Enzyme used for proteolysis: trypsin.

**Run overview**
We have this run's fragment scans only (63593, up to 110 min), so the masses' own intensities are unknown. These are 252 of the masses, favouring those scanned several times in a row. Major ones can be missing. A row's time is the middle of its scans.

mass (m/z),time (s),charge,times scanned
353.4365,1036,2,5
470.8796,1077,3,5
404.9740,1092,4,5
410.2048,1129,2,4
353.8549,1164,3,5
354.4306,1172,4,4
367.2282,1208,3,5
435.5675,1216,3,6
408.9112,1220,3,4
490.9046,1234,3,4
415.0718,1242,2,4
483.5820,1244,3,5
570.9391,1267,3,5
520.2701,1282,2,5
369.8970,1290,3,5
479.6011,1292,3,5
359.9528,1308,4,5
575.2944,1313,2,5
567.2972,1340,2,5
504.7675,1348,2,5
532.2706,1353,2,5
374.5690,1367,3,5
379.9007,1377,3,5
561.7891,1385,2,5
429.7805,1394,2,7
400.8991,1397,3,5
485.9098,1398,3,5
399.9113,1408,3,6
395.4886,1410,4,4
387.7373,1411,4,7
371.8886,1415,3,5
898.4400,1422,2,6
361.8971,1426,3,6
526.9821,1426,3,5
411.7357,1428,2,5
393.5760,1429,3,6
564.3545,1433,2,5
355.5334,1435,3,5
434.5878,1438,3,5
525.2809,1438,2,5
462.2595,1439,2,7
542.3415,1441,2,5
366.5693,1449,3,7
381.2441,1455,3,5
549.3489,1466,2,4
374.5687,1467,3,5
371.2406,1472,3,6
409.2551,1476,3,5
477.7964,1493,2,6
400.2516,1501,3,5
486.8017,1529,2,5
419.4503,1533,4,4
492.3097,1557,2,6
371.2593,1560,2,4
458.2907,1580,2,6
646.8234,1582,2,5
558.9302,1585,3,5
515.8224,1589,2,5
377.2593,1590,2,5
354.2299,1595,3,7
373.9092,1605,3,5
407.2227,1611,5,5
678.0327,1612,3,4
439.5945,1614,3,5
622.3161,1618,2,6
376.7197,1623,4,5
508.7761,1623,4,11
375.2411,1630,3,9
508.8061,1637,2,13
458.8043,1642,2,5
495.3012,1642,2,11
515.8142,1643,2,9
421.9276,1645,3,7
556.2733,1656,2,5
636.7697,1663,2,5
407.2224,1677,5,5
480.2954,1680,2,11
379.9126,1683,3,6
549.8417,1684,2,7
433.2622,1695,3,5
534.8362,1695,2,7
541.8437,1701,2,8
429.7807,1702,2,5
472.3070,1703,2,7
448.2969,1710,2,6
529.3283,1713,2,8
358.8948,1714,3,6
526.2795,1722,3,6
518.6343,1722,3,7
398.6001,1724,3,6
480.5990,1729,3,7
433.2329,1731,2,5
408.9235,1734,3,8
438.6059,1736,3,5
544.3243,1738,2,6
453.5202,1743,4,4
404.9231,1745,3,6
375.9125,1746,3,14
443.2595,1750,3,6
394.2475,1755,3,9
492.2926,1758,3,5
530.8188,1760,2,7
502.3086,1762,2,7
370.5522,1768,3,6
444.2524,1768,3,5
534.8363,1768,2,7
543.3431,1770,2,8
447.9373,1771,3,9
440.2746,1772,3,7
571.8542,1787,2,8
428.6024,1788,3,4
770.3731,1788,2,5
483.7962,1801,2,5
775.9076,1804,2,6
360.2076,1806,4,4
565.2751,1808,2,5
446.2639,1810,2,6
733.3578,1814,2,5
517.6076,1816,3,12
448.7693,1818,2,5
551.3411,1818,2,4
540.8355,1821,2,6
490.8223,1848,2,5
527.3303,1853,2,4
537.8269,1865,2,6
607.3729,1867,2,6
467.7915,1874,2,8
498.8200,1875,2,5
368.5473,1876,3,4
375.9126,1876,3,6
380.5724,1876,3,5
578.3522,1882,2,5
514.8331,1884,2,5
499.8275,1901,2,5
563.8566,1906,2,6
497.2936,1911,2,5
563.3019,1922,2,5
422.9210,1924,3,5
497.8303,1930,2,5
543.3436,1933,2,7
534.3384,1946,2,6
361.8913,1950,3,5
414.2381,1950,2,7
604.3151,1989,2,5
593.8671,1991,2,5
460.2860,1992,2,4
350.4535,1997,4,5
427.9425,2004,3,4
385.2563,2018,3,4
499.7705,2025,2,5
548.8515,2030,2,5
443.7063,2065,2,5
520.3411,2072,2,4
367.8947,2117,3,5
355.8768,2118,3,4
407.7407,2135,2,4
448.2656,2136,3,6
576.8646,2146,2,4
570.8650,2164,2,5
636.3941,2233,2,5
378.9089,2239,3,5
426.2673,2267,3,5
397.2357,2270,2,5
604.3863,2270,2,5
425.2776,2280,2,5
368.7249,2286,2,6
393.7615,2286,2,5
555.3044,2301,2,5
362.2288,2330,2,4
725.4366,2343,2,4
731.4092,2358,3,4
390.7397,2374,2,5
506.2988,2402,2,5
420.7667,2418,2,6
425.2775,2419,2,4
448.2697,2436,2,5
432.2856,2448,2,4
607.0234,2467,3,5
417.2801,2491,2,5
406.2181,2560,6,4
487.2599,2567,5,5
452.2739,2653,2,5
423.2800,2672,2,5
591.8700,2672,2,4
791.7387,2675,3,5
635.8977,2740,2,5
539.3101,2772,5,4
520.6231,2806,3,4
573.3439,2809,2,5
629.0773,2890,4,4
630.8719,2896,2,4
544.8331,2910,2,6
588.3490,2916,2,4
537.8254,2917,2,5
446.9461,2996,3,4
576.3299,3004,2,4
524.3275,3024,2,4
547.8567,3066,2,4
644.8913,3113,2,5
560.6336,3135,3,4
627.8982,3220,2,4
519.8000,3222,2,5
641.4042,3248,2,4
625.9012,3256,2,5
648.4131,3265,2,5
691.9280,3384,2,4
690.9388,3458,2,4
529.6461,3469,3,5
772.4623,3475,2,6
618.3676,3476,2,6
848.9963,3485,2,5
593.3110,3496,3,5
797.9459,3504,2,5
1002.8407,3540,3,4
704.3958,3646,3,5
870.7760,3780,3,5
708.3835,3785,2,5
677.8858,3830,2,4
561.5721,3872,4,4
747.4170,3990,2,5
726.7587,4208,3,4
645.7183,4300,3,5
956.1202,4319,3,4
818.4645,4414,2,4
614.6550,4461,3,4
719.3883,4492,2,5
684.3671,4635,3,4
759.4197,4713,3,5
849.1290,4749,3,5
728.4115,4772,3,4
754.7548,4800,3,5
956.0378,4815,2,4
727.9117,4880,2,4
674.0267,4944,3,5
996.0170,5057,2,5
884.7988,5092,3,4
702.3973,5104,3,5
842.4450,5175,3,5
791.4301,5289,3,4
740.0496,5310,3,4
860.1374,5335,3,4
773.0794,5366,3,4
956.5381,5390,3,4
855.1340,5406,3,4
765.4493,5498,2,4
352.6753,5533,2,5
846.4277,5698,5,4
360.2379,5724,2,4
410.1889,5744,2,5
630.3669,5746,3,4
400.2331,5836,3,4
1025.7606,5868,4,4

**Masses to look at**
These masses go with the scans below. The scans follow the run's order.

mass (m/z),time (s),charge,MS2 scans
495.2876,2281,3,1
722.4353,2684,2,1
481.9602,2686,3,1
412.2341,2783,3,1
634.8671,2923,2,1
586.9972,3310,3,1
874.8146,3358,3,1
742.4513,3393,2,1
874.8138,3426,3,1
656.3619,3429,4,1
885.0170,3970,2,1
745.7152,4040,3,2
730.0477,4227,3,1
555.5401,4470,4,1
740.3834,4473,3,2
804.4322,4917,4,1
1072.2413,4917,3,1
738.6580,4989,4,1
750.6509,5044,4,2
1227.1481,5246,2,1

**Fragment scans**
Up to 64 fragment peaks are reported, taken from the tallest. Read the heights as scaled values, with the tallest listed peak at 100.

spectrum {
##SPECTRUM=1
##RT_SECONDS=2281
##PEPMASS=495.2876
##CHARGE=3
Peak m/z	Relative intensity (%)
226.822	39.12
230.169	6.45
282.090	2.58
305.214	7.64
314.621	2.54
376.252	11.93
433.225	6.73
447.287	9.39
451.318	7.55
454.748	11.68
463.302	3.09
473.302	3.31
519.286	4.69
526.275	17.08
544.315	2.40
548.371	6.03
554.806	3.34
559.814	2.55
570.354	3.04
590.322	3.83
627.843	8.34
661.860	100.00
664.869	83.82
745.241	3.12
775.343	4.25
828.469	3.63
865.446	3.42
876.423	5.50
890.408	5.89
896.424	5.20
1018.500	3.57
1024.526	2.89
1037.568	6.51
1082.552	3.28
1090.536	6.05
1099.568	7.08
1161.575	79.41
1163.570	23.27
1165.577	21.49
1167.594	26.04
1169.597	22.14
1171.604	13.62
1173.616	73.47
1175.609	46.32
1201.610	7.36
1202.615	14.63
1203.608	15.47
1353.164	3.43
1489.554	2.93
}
Fragment ions:
  376.25 b(1)
  447.29 b(2)
  305.21 whole tag
  451.32 y(1)
  1037.57 y(5)
  519.29 y(5)++
  554.81 y(6)++
Possible sequences:
1. [TMTpro]-AAERDWK[TMTpro] (prob. 0.30)

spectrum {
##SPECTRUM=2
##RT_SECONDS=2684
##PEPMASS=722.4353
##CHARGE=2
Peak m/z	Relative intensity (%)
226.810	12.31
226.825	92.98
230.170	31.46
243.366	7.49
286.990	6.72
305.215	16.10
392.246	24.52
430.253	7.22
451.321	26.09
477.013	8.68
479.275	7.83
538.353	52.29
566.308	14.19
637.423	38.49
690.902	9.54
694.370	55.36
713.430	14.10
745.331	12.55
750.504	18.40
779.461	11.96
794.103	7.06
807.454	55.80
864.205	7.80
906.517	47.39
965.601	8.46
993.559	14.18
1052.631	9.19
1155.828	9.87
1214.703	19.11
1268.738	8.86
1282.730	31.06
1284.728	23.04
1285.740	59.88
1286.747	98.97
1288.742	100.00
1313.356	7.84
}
Fragment ions:
  807.45 b(5)
  694.37 b(4)
  538.35 y(2)
  906.52 b(6)
  637.42 y(3)
  451.32 y(1)
  392.25 b(1)
  750.50 y(4)
  305.22 whole tag
  566.31 b(3)
  993.56 b(7)
  713.43 parent-H2O++
  779.46 a(5)
  1052.63 y(7)
  965.60 y(6)
  479.28 b(2)
Possible sequences:
1. [TMTpro]-SSSQIVSK[TMTpro] (prob. 0.99)

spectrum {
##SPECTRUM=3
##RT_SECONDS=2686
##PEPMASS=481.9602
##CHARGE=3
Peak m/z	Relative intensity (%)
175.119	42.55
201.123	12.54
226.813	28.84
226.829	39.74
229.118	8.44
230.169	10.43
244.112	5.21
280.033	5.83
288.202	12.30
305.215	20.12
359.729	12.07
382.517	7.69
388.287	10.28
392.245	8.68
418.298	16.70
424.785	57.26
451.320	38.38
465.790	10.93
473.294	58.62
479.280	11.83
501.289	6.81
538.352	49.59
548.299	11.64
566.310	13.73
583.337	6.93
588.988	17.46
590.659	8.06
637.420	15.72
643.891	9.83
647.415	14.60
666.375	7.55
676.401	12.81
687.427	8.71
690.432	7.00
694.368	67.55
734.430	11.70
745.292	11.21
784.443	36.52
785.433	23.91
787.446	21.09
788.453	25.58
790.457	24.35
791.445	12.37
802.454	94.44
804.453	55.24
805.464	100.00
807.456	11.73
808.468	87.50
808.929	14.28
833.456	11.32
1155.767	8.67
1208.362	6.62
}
Same neutral mass as scan 2, at another charge and at about the same time. Recurring here: scan 2's b(1), b(2), b(3), b(4), b(5), y(1), y(2) and y(3).
Fragment ions:
  694.37 b(4)
  538.35 y(2)
  451.32 y(1)
  305.22 whole tag
  637.42 y(3)
  566.31 b(3)
  479.28 b(2)
  807.46 b(5)
  548.30 b(3)-H2O
  392.25 b(1)
  666.38 a(4)
Possible sequences:
1. [TMTpro]-SSSQIVSK[TMTpro] (prob. 0.99)

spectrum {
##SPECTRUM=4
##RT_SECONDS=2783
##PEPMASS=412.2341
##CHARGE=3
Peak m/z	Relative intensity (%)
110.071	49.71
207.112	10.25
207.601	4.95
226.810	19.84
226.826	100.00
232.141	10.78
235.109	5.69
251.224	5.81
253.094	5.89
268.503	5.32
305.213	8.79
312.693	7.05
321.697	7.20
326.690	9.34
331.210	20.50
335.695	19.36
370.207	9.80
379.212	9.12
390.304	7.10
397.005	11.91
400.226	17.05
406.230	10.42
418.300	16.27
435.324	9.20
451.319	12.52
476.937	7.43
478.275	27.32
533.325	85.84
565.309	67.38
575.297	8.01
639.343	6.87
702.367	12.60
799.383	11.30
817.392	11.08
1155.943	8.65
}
Fragment ions:
  533.33 b(2)
  565.31 y(5)
  110.07 immonium H
  478.28 y(4)
  331.21 y(3)
  335.70 b(3)++
  418.30 b(1)
  702.37 y(6)
  799.38 y(7)-H2O
  817.39 y(7)
  232.14 y(2)
  406.23 parent-H2O+++
  207.11 internal SF-CO
  370.21 b(4)-H2O++
  326.69 b(3)-H2O++
  379.21 b(4)++
  305.21 whole tag
  390.30 a(1)
  253.09 internal DH
  235.11 internal SF
Possible sequences:
1. [TMTpro]-IDHSFVGR (prob. 0.99)

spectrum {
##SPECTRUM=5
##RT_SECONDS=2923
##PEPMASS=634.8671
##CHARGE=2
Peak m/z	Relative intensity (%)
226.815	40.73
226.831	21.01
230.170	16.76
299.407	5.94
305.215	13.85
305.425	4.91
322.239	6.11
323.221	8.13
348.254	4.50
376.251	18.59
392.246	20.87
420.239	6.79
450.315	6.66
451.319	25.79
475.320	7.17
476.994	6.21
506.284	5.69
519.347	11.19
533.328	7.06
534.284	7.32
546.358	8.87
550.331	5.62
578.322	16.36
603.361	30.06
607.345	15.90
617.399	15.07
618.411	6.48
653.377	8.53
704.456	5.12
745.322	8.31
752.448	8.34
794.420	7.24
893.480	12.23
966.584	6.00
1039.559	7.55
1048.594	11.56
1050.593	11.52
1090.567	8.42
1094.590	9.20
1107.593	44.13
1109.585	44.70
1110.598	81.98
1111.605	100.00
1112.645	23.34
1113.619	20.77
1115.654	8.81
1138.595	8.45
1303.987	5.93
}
Fragment ions:
  376.25 b(1)
  617.40 b(4)
  305.22 whole tag
  893.48 y(8)
  546.36 b(3)
  794.42 y(7)
  475.32 b(2)
  348.25 a(1)
Possible sequences:
1. [TMTpro]-AVAATQFTR (prob. 0.65)

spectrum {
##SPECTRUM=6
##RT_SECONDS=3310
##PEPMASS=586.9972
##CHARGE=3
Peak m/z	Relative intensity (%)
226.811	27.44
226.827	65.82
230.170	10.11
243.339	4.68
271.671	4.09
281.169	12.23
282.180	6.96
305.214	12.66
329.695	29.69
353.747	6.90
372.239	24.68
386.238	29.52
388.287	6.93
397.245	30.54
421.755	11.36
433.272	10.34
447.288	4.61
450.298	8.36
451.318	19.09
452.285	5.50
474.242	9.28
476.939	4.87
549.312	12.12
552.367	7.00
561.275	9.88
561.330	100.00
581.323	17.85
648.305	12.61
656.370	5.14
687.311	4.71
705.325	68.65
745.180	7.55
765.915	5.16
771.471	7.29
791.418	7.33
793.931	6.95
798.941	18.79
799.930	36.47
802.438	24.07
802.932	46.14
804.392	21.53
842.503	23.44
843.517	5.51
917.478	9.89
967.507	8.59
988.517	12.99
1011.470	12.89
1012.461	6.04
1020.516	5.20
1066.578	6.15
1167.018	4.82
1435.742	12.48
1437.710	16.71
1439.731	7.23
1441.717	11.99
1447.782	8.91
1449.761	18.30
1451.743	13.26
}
Fragment ions:
  561.33 b(3)
  705.33 y(8)
  842.50 b(6)
  804.39 y(9)
  581.32 parent-NH3+++
  988.52 y(11)
  305.21 whole tag
  648.31 y(7)
  433.27 b(2)
  917.48 y(10)
  561.28 y(6)
  474.24 y(5)
  771.47 b(5)
  282.18 internal PIA
  687.31 y(8)-H2O
Possible sequences:
1. [TMTpro]-AGQPIALVGSSGGQGR (prob. 0.99)

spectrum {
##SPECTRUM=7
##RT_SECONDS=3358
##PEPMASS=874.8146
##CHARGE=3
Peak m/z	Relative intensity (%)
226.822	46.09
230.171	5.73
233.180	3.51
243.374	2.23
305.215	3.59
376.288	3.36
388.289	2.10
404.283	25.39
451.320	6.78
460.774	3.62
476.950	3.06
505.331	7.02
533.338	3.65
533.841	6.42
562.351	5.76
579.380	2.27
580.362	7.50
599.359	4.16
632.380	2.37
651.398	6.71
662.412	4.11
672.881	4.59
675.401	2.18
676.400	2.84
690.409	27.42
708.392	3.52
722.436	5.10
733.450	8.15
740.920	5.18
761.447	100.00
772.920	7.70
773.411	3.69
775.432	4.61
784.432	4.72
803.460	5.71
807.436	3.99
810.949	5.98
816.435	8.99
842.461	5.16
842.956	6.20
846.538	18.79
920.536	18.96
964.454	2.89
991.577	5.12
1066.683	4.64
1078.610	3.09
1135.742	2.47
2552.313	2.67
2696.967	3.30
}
Fragment ions:
  920.54 y(6)
  816.44 b(9)++
  772.92 b(8)++
  580.36 y(2)
  451.32 y(1)
  651.40 y(3)
  533.84 b(4)++
  842.96 b(10)-H2O++
  562.35 y(2)-H2O
  991.58 y(7)
  722.44 y(4)
  1066.68 b(4)
  672.88 b(6)++
  599.36 b(5)++
  807.44 b(9)-H2O++
  460.77 y(6)++
  305.22 whole tag
  708.39 b(7)++
  1078.61 y(8)
Possible sequences:
1. [TMTpro]-K[TMTpro]ITDMM[Oxidation]AESAPTAAEK[TMTpro] (prob. 0.95)

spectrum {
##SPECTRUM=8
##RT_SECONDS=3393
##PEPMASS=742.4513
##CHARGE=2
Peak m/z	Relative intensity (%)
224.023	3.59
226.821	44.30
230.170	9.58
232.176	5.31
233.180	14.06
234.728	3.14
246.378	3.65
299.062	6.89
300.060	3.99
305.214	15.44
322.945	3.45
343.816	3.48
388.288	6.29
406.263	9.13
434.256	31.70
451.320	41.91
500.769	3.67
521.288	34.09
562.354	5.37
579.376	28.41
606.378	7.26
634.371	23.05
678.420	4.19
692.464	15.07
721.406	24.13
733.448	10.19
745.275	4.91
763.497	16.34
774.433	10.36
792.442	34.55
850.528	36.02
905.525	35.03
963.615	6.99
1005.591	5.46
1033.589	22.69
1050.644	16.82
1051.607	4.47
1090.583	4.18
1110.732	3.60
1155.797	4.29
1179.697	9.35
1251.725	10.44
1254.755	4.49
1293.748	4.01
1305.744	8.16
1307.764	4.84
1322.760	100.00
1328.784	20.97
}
Fragment ions:
  451.32 y(1)
  850.53 y(5)
  905.53 b(6)
  792.44 b(5)
  521.29 b(2)
  434.26 b(1)
  579.38 y(2)
  721.41 b(4)
  634.37 b(3)
  1033.59 b(7)
  1050.64 y(7)
  763.50 y(4)
  305.21 whole tag
  692.46 y(3)
  774.43 b(5)-H2O
  733.45 parent-H2O++
  406.26 a(1)
  606.38 a(3)
  963.62 y(6)
  1005.59 a(7)
  562.35 y(2)-NH3
Possible sequences:
1. [TMTpro]-ESISALQK[TMTpro] (prob. 0.99)

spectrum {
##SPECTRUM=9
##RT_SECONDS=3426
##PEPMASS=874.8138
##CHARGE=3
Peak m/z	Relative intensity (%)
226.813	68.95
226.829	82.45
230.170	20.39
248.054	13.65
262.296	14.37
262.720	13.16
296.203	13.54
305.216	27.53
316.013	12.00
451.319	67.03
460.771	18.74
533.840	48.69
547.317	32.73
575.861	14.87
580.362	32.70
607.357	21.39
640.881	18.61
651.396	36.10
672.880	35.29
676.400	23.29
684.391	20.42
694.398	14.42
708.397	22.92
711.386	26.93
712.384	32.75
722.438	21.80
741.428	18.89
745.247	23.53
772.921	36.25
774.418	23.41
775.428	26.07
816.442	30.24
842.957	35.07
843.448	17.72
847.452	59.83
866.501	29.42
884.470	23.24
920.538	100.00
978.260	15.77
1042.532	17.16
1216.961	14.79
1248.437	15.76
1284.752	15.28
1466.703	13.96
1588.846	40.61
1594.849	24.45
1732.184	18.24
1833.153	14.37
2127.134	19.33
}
Same precursor as scan 7. A modification may sit on another residue here, which would move the fragments between the two sites. Shared peaks include that scan's b(8)++, b(9)++, y(1), y(2), y(3), y(4), y(6) and y(6)++.
Fragment ions:
  920.54 y(6)
  451.32 y(1)
  533.84 b(4)++
  772.92 b(8)++
  651.40 y(3)
  672.88 b(6)++
  842.96 b(10)-H2O++
  580.36 y(2)
  816.44 b(9)++
  305.22 whole tag
  708.40 b(7)++
  722.44 y(4)
  607.36 b(5)++
  460.77 y(6)++
  843.45 b(10)-NH3++
Possible sequences:
1. [TMTpro]-K[TMTpro]ITDM[Oxidation]MAESAPTAAEK[TMTpro] (prob. 0.95)

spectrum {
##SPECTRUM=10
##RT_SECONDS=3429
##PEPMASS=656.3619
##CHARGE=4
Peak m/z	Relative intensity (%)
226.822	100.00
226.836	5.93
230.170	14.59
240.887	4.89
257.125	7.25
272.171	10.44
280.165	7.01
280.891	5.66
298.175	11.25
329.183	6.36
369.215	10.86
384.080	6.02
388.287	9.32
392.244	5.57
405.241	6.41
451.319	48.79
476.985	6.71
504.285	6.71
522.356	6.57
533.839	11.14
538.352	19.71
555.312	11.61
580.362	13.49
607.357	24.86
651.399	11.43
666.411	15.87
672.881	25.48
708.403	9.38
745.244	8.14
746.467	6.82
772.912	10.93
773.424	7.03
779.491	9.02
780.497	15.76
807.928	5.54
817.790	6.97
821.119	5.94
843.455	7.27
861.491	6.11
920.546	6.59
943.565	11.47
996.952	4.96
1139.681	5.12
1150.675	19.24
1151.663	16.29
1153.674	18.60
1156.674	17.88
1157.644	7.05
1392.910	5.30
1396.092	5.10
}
The same neutral mass as scan 9, at another charge and at about the same time. Shared peaks include scan 9's b(5)++, b(6)++, b(7)++, b(8)++, y(1), y(2), y(3) and y(6).
Fragment ions:
  451.32 y(1)
  672.88 b(6)++
  607.36 b(5)++
  580.36 y(2)
  651.40 y(3)
  533.84 b(4)++
  772.91 b(8)++
  708.40 b(7)++
  843.46 b(10)-NH3++
  920.55 y(6)
  807.93 b(9)-NH3++
Possible sequences:
1. [TMTpro]-K[TMTpro]ITDM[Oxidation]MAESAPTAAEK[TMTpro] (prob. 0.95)

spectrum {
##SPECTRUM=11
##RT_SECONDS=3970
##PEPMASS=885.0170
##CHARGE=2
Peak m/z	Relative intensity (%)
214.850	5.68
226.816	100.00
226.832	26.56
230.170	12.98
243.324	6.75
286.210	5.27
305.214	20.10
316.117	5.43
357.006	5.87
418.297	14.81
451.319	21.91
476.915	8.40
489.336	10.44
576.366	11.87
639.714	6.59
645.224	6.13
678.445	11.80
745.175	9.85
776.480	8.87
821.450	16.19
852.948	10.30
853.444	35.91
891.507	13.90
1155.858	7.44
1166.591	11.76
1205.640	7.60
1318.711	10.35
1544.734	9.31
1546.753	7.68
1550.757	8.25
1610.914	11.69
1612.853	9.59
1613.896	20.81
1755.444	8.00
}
Fragment ions:
  451.32 y(1)
  305.21 whole tag
  418.30 b(1)
  891.51 b(6)
  576.37 b(3)
  678.45 y(3)
  489.34 b(2)
  1318.71 b(10)
  776.48 b(5)
  1205.64 b(9)
Possible sequences:
1. [TMTpro]-LASVTDAENIK[TMTpro] (prob. 0.99)

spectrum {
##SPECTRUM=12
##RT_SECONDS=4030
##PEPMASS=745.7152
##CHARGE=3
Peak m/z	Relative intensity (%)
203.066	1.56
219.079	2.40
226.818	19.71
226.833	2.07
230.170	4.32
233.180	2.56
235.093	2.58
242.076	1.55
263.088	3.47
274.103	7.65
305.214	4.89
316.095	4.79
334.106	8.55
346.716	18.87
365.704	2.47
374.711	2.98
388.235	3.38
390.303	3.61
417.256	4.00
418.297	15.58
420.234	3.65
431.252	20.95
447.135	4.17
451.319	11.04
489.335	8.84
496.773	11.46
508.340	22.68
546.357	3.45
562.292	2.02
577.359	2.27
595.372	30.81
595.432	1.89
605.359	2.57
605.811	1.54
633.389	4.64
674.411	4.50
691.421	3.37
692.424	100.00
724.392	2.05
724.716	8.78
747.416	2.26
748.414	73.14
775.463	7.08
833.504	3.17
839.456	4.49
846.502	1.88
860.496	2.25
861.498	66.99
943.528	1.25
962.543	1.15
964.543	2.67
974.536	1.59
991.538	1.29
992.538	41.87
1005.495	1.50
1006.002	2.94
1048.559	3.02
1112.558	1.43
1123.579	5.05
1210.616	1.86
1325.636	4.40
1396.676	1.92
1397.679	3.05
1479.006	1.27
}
Fragment ions:
  692.42 y(4)
  748.41 b(5)
  861.50 b(6)
  992.54 b(7)
  595.37 y(3)
  508.34 y(2)
  346.72 y(4)++
  418.30 b(1)
  451.32 y(1)
  489.34 b(2)
  334.11 internal MSD
  274.10 internal SDA
  775.46 y(5)-CH4SO
  1123.58 b(8)
  305.21 whole tag
  316.10 internal MSD-H2O
  633.39 b(4)
  674.41 y(4)-H2O
  839.46 y(5)
  1325.64 b(10)
  420.23 y(5)++
  390.30 a(1)
  263.09 internal MM
  546.36 b(3)
  388.24 y(5)-CH4SO++
  833.50 a(6)
  1397.68 b(11) M+1
  1048.56 y(8)-CH4SO
  964.54 a(7)
  235.09 internal MM-CO
  219.08 internal MS
  577.36 y(3)-H2O
  1396.68 b(11)
  846.50 y(6)-CH4SO
  1210.62 b(9)
  974.54 b(7)-H2O
  203.07 internal SD
  1112.56 y(8)
Possible sequences:
1. [TMTpro]-IAGSDIMMSDAM[Oxidation]PSGK[TMTpro] (prob. 0.99)

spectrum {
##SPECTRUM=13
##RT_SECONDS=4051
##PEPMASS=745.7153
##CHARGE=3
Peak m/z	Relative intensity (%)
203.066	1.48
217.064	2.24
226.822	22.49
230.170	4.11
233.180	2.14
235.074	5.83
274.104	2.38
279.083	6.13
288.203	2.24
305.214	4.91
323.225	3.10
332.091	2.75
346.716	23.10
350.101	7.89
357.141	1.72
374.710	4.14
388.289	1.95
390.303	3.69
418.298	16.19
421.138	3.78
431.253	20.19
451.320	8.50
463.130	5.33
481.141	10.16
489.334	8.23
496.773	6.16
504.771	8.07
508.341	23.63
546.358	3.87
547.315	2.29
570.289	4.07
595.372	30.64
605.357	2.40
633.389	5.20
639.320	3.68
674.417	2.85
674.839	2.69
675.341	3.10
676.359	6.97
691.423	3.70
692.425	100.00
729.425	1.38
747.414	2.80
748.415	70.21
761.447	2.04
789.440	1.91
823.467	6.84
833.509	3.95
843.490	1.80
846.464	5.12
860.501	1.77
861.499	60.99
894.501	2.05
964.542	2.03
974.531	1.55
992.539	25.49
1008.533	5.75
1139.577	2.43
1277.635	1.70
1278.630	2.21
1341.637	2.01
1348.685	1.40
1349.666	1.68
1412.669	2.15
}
Same precursor as scan 12 and at about the same time. A modification may sit on another residue here, which would move the fragments between the two sites. Shared peaks include that scan's b(5), b(6), b(7), y(1), y(2), y(3), y(4) and y(4)++.
Fragment ions:
  692.43 y(4)
  748.42 b(5)
  861.50 b(6)
  595.37 y(3)
  992.54 b(7)
  508.34 y(2)
  346.72 y(4)++
  418.30 b(1)
  481.14 internal MM[Oxidation]SD
  451.32 y(1)
  489.33 b(2)
  350.10 internal M[Oxidation]SD
  823.47 y(5)
  279.08 internal MM[Oxidation]
  235.07 internal M[Oxidation]S
  633.39 b(4)
  305.21 whole tag
  833.51 a(6)
  546.36 b(3)
  421.14 internal M[Oxidation]SDA
  390.30 a(1)
  674.42 y(4)-H2O
  332.09 internal M[Oxidation]SD-H2O
  1139.58 b(8)
  274.10 internal SDA
  217.06 internal M[Oxidation]S-H2O
  1278.63 b(10)-CH4SO M+1
  1412.67 b(11)
  894.50 y(6)
  964.54 a(7)
  1341.64 b(10)
  843.49 b(6)-H2O
  1277.64 b(10)-CH4SO
  974.53 b(7)-H2O
  203.07 internal SD
Possible sequences:
1. [TMTpro]-IAGSDIMM[Oxidation]SDAMPSGK[TMTpro] (prob. 0.90)
2. [TMTpro]-IAGSDIM[Oxidation]MSDAMPSGK[TMTpro] (prob. 0.10)
The site of the modification is ambiguous.

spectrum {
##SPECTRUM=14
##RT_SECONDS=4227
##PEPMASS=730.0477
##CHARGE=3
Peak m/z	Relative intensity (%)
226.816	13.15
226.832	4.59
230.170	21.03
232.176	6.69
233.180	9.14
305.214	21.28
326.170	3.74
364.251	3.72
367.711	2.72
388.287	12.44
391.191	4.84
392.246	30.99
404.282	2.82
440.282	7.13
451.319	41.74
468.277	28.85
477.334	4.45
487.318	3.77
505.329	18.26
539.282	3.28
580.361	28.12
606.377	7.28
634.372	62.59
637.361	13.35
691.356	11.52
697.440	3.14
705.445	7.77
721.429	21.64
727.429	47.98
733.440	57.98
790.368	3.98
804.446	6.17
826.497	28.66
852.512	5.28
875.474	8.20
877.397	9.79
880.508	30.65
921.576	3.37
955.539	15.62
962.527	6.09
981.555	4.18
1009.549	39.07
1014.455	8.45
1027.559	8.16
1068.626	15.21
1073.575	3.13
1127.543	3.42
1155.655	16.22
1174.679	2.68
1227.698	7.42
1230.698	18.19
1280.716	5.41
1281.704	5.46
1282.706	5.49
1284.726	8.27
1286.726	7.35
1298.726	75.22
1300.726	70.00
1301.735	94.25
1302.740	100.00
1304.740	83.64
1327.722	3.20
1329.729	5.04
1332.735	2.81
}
Fragment ions:
  305.21 whole tag
  637.36 b(3)
  877.40 y(8)
  1014.46 y(9)
  962.53 b(6)
  391.19 y(3)
  790.37 y(7)
  1127.54 y(10)
  1174.68 b(8)
Possible sequences:
1. [TMTpro]-FNAPVEVLHSGLNDSER (prob. 0.90)
Likely co-fragmented peptide: [TMTpro]-SLEVFEK[TMTpro], charge 2, m/z 730.44; its peaks: y(1) 451.32, b(2) 505.33, y(2) 580.36, b(3) 634.37, y(3) 727.43, b(4) 733.44, y(4) 826.50, b(5) 880.51, y(5) 955.54, b(6) 1009.55, y(6) 1068.63

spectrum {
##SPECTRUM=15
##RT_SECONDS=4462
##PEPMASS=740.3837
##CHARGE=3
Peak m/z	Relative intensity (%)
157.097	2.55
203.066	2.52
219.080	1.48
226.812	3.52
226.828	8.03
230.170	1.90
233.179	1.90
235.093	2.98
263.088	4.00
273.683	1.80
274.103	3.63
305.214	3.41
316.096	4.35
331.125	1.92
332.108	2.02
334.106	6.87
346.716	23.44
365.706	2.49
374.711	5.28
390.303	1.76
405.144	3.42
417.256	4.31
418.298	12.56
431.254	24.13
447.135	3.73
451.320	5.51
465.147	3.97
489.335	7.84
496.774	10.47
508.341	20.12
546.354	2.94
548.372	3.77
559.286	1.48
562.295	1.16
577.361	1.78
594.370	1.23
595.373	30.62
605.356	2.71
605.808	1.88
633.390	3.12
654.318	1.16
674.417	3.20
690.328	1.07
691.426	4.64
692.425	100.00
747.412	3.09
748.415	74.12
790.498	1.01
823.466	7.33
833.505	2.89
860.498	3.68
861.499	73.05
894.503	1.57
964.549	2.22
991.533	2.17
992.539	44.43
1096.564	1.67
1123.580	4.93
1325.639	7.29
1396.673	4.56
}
Compared with scan 12, the neutral mass is about 15.99 Da lighter. Shared peaks include that scan's b(8), b(10), b(11), y(1), y(2), y(3), y(4) and y(4)++. Shifted by that mass: that scan's y(5) to 823.47, y(8) to 1096.56.
Fragment ions:
  692.43 y(4)
  748.42 b(5)
  861.50 b(6)
  992.54 b(7)
  595.37 y(3)
  346.72 y(4)++
  508.34 y(2)
  418.30 b(1)
  489.34 b(2)
  823.47 y(5)
  1325.64 b(10)
  334.11 internal MSD
  451.32 y(1)
  1123.58 b(8)
  1396.67 b(11)
  316.10 internal MSD-H2O
  263.09 internal MM
  465.15 internal MMSD
  274.10 internal SDA
  405.14 internal MSDA
  305.21 whole tag
  674.42 y(4)-H2O
  633.39 b(4)
  235.09 internal MM-CO
  546.35 b(3)
  833.51 a(6)
  203.07 internal SD
  964.55 a(7)
  331.13 internal AGSD
  577.36 y(3)-H2O
  390.30 a(1)
  1096.56 y(8)
  894.50 y(6)
  219.08 internal MS
Possible sequences:
1. [TMTpro]-IAGSDIMMSDAMPSGK[TMTpro] (prob. 0.99)

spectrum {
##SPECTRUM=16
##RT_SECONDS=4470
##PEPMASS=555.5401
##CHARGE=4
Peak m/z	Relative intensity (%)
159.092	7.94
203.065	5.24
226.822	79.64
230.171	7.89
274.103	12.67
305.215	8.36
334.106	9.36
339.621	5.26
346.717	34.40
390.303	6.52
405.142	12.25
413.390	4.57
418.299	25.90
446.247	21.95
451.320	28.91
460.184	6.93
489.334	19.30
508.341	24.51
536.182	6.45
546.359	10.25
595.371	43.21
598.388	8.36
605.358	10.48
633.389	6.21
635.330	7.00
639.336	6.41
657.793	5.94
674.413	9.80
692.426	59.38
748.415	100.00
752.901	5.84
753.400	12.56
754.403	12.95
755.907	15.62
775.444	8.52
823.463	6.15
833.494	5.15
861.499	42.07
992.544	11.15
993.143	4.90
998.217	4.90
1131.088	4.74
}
Same neutral mass as scan 15, at another charge and at about the same time. The peaks in common include scan 15's b(6), b(7), y(1), y(2), y(3), y(4), y(4)++ and y(5).
Fragment ions:
  748.42 b(5)
  692.43 y(4)
  595.37 y(3)
  861.50 b(6)
  346.72 y(4)++
  451.32 y(1)
  418.30 b(1)
  508.34 y(2)
  489.33 b(2)
  274.10 internal SDA
  405.14 internal MSDA
  992.54 b(7)
  546.36 b(3)
  674.41 y(4)-H2O
  334.11 internal MSD
  305.22 whole tag
  390.30 a(1)
  633.39 b(4)
  823.46 y(5)
  203.07 internal SD
Possible sequences:
1. [TMTpro]-IAGSDIMMSDAMPSGK[TMTpro] (prob. 0.99)

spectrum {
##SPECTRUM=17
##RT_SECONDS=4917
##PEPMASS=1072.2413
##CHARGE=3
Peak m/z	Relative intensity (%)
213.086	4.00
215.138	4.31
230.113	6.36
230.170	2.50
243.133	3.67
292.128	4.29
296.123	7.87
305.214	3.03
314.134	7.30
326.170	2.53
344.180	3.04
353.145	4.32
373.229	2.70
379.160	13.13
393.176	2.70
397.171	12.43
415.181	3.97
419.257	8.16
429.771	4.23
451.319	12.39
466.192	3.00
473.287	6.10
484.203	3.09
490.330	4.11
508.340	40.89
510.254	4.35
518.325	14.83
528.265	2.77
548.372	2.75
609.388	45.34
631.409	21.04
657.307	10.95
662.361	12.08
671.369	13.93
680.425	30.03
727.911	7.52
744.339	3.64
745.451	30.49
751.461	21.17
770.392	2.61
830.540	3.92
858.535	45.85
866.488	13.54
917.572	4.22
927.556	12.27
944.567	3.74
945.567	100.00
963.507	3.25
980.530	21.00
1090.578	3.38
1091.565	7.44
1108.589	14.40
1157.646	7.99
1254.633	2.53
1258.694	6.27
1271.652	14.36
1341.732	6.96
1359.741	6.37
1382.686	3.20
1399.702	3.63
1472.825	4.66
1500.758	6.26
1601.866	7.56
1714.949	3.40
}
Fragment ions:
  945.57 b(6)
  858.54 b(5)
  609.39 y(3)
  508.34 y(2)
  745.45 b(4)
  680.43 y(4)
  751.46 y(5)
  631.41 b(3)
  980.53 y(7)
  518.33 b(2)
  1108.59 y(8)
  1271.65 y(9)
  866.49 y(6)
  451.32 y(1)
  927.56 b(6)-H2O
  657.31 internal PDTTIE
  419.26 b(1)
  1157.65 b(8)
  296.12 internal PDT-H2O
  1601.87 b(12)
  1091.57 y(8)-NH3
  314.13 internal PDT
  1341.73 b(10)-H2O
  1359.74 b(10)
  230.11 internal TQ
  1258.69 b(9)
  1500.76 y(11)
  1472.83 b(11)
  215.14 internal TI
  292.13 internal QY
  917.57 a(6)
  490.33 a(2)
  213.09 internal PD
  415.18 internal PDTT
  830.54 a(5)
  243.13 internal IE
  1399.70 y(10)
  1714.95 b(13)
  1090.58 y(8)-H2O
  963.51 y(7)-NH3
  1382.69 y(10)-NH3
  344.18 internal TIE
  305.21 whole tag
  528.27 internal PDTTI
  393.18 internal TQY
  326.17 internal TIE-H2O
  1254.63 y(9)-NH3
Possible sequences:
1. [TMTpro]-NVLNLSPDTTIEITQYQNDAATGK[TMTpro] (prob. 0.99)

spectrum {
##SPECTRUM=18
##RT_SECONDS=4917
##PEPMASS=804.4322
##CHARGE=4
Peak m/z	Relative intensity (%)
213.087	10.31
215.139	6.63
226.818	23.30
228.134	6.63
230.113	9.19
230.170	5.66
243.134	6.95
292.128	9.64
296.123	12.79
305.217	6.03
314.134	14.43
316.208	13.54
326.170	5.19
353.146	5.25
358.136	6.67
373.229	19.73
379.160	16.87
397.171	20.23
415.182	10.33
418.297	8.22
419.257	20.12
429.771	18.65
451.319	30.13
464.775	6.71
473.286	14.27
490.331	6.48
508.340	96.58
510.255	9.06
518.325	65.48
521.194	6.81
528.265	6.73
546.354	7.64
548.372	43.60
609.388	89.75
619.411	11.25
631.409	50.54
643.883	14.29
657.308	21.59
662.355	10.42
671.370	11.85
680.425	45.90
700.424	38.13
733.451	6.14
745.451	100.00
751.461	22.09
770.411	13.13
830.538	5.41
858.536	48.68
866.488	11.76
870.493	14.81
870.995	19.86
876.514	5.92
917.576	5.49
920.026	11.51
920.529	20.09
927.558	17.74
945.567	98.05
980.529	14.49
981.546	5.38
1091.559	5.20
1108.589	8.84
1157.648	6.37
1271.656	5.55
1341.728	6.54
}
Same neutral mass as scan 17, in a different charge state and at about the same time. The peaks in common include scan 17's y(2), y(3), y(4), y(5), y(6), y(7), y(8) and y(9).
Fragment ions:
  745.45 b(4)
  945.57 b(6)
  508.34 y(2)
  609.39 y(3)
  518.33 b(2)
  631.41 b(3)
  858.54 b(5)
  680.43 y(4)
  451.32 y(1)
  751.46 y(5)
  657.31 internal PDTTIE
  419.26 b(1)
  927.56 b(6)-H2O
  980.53 y(7)
  314.13 internal PDT
  296.12 internal PDT-H2O
  866.49 y(6)
  415.18 internal PDTT
  213.09 internal PD
  292.13 internal QY
  230.11 internal TQ
  1108.59 y(8)
  243.13 internal IE
  528.27 internal PDTTI
  358.14 internal QND
  215.14 internal TI
  228.13 internal LN
  1341.73 b(10)-H2O
  490.33 a(2)
  1157.65 b(8)
  733.45 y(5)-H2O
  1271.66 y(9)
  917.58 a(6)
  830.54 a(5)
  1091.56 y(8)-NH3
Possible sequences:
1. [TMTpro]-NVLNLSPDTTIEITQYQNDAATGK[TMTpro] (prob. 0.99)

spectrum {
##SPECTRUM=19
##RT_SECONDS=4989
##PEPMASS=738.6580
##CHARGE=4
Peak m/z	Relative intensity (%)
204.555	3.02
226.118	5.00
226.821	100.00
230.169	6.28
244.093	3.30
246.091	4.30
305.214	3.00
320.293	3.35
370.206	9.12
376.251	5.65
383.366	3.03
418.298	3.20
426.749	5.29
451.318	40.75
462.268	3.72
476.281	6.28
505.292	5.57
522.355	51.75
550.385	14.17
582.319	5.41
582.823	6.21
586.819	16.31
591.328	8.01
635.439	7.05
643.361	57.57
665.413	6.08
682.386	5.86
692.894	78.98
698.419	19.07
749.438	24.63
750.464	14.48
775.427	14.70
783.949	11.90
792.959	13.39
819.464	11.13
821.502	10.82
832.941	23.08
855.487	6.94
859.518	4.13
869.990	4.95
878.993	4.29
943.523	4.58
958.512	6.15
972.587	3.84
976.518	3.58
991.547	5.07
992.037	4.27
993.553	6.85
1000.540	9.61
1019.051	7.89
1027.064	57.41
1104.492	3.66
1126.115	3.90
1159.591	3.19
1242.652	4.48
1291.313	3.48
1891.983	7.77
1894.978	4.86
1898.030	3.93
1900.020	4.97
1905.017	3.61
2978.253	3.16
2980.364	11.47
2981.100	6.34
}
Fragment ions:
  692.89 b(10)++
  643.36 b(9)++
  522.36 y(2)
  451.32 y(1)
  749.44 b(11)++
  586.82 b(8)++
  750.46 y(4)
  792.96 b(12)++
  783.95 b(12)-H2O++
  819.46 b(13)-H2O++
  821.50 y(5)
  1000.54 b(16)++
  635.44 y(3)
  869.99 b(14)-H2O++
  943.52 b(15)++
  246.09 internal NM
  878.99 b(14)++
  976.52 b(6)
  244.09 internal DQ
  305.21 whole tag
Possible sequences:
1. [TMTpro]-NRGDQTPVLVISATENMADIAK[TMTpro] (prob. 0.99)

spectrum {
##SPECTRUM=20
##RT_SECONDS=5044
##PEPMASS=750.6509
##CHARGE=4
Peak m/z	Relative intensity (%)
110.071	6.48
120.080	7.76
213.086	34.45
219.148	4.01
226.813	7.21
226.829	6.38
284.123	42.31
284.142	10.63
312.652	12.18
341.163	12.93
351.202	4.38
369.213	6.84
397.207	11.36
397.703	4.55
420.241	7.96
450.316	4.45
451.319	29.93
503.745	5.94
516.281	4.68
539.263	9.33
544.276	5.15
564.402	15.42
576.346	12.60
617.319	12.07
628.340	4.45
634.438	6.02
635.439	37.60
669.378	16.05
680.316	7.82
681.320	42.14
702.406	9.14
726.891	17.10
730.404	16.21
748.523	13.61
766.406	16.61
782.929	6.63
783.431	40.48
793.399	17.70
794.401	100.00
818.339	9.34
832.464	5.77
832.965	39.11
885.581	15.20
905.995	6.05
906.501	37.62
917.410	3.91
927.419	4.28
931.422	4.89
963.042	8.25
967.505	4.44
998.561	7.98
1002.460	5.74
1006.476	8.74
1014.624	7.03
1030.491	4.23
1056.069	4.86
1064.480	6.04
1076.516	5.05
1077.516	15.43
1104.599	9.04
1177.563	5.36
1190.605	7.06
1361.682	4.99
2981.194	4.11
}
Fragment ions: no assignments
Possible sequences: no peptide assigned

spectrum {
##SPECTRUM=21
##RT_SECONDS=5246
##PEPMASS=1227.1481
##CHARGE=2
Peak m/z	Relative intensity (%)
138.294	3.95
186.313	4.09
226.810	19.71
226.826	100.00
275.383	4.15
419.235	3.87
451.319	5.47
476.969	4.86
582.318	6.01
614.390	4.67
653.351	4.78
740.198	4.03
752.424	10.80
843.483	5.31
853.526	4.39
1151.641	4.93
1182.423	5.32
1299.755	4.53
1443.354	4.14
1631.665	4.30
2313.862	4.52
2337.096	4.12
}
Fragment ions:
  752.42 b(4)
  582.32 b(2)
  451.32 y(1)
  843.48 y(5)
  653.35 b(3)
  614.39 y(2)
Possible sequences:
1. [TMTpro]-YNAVIDQMLEEGTAYK[TMTpro] (prob. 0.90)

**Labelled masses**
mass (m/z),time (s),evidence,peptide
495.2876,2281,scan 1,[TMTpro]-AAERDWK[TMTpro] (only a guess)
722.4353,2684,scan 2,[TMTpro]-SSSQIVSK[TMTpro]
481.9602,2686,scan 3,[TMTpro]-SSSQIVSK[TMTpro]
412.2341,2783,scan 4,[TMTpro]-IDHSFVGR
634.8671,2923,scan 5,[TMTpro]-AVAATQFTR (uncertain)
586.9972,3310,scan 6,[TMTpro]-AGQPIALVGSSGGQGR
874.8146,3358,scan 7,[TMTpro]-K[TMTpro]ITDMM[Oxidation]AESAPTAAEK[TMTpro]
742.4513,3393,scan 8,[TMTpro]-ESISALQK[TMTpro]
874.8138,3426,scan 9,[TMTpro]-K[TMTpro]ITDM[Oxidation]MAESAPTAAEK[TMTpro]
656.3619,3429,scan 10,[TMTpro]-K[TMTpro]ITDM[Oxidation]MAESAPTAAEK[TMTpro]
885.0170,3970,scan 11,[TMTpro]-LASVTDAENIK[TMTpro]
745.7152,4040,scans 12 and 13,[TMTpro]-IAGSDIMMSDAM[Oxidation]PSGK[TMTpro]
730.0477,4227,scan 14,[TMTpro]-FNAPVEVLHSGLNDSER
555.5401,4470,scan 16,[TMTpro]-IAGSDIMMSDAMPSGK[TMTpro]
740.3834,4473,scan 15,[TMTpro]-IAGSDIMMSDAMPSGK[TMTpro]
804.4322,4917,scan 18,[TMTpro]-NVLNLSPDTTIEITQYQNDAATGK[TMTpro]
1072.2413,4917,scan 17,[TMTpro]-NVLNLSPDTTIEITQYQNDAATGK[TMTpro]
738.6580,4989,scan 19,[TMTpro]-NRGDQTPVLVISATENMADIAK[TMTpro]
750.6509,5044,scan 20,unlabelled
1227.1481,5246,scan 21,[TMTpro]-YNAVIDQMLEEGTAYK[TMTpro]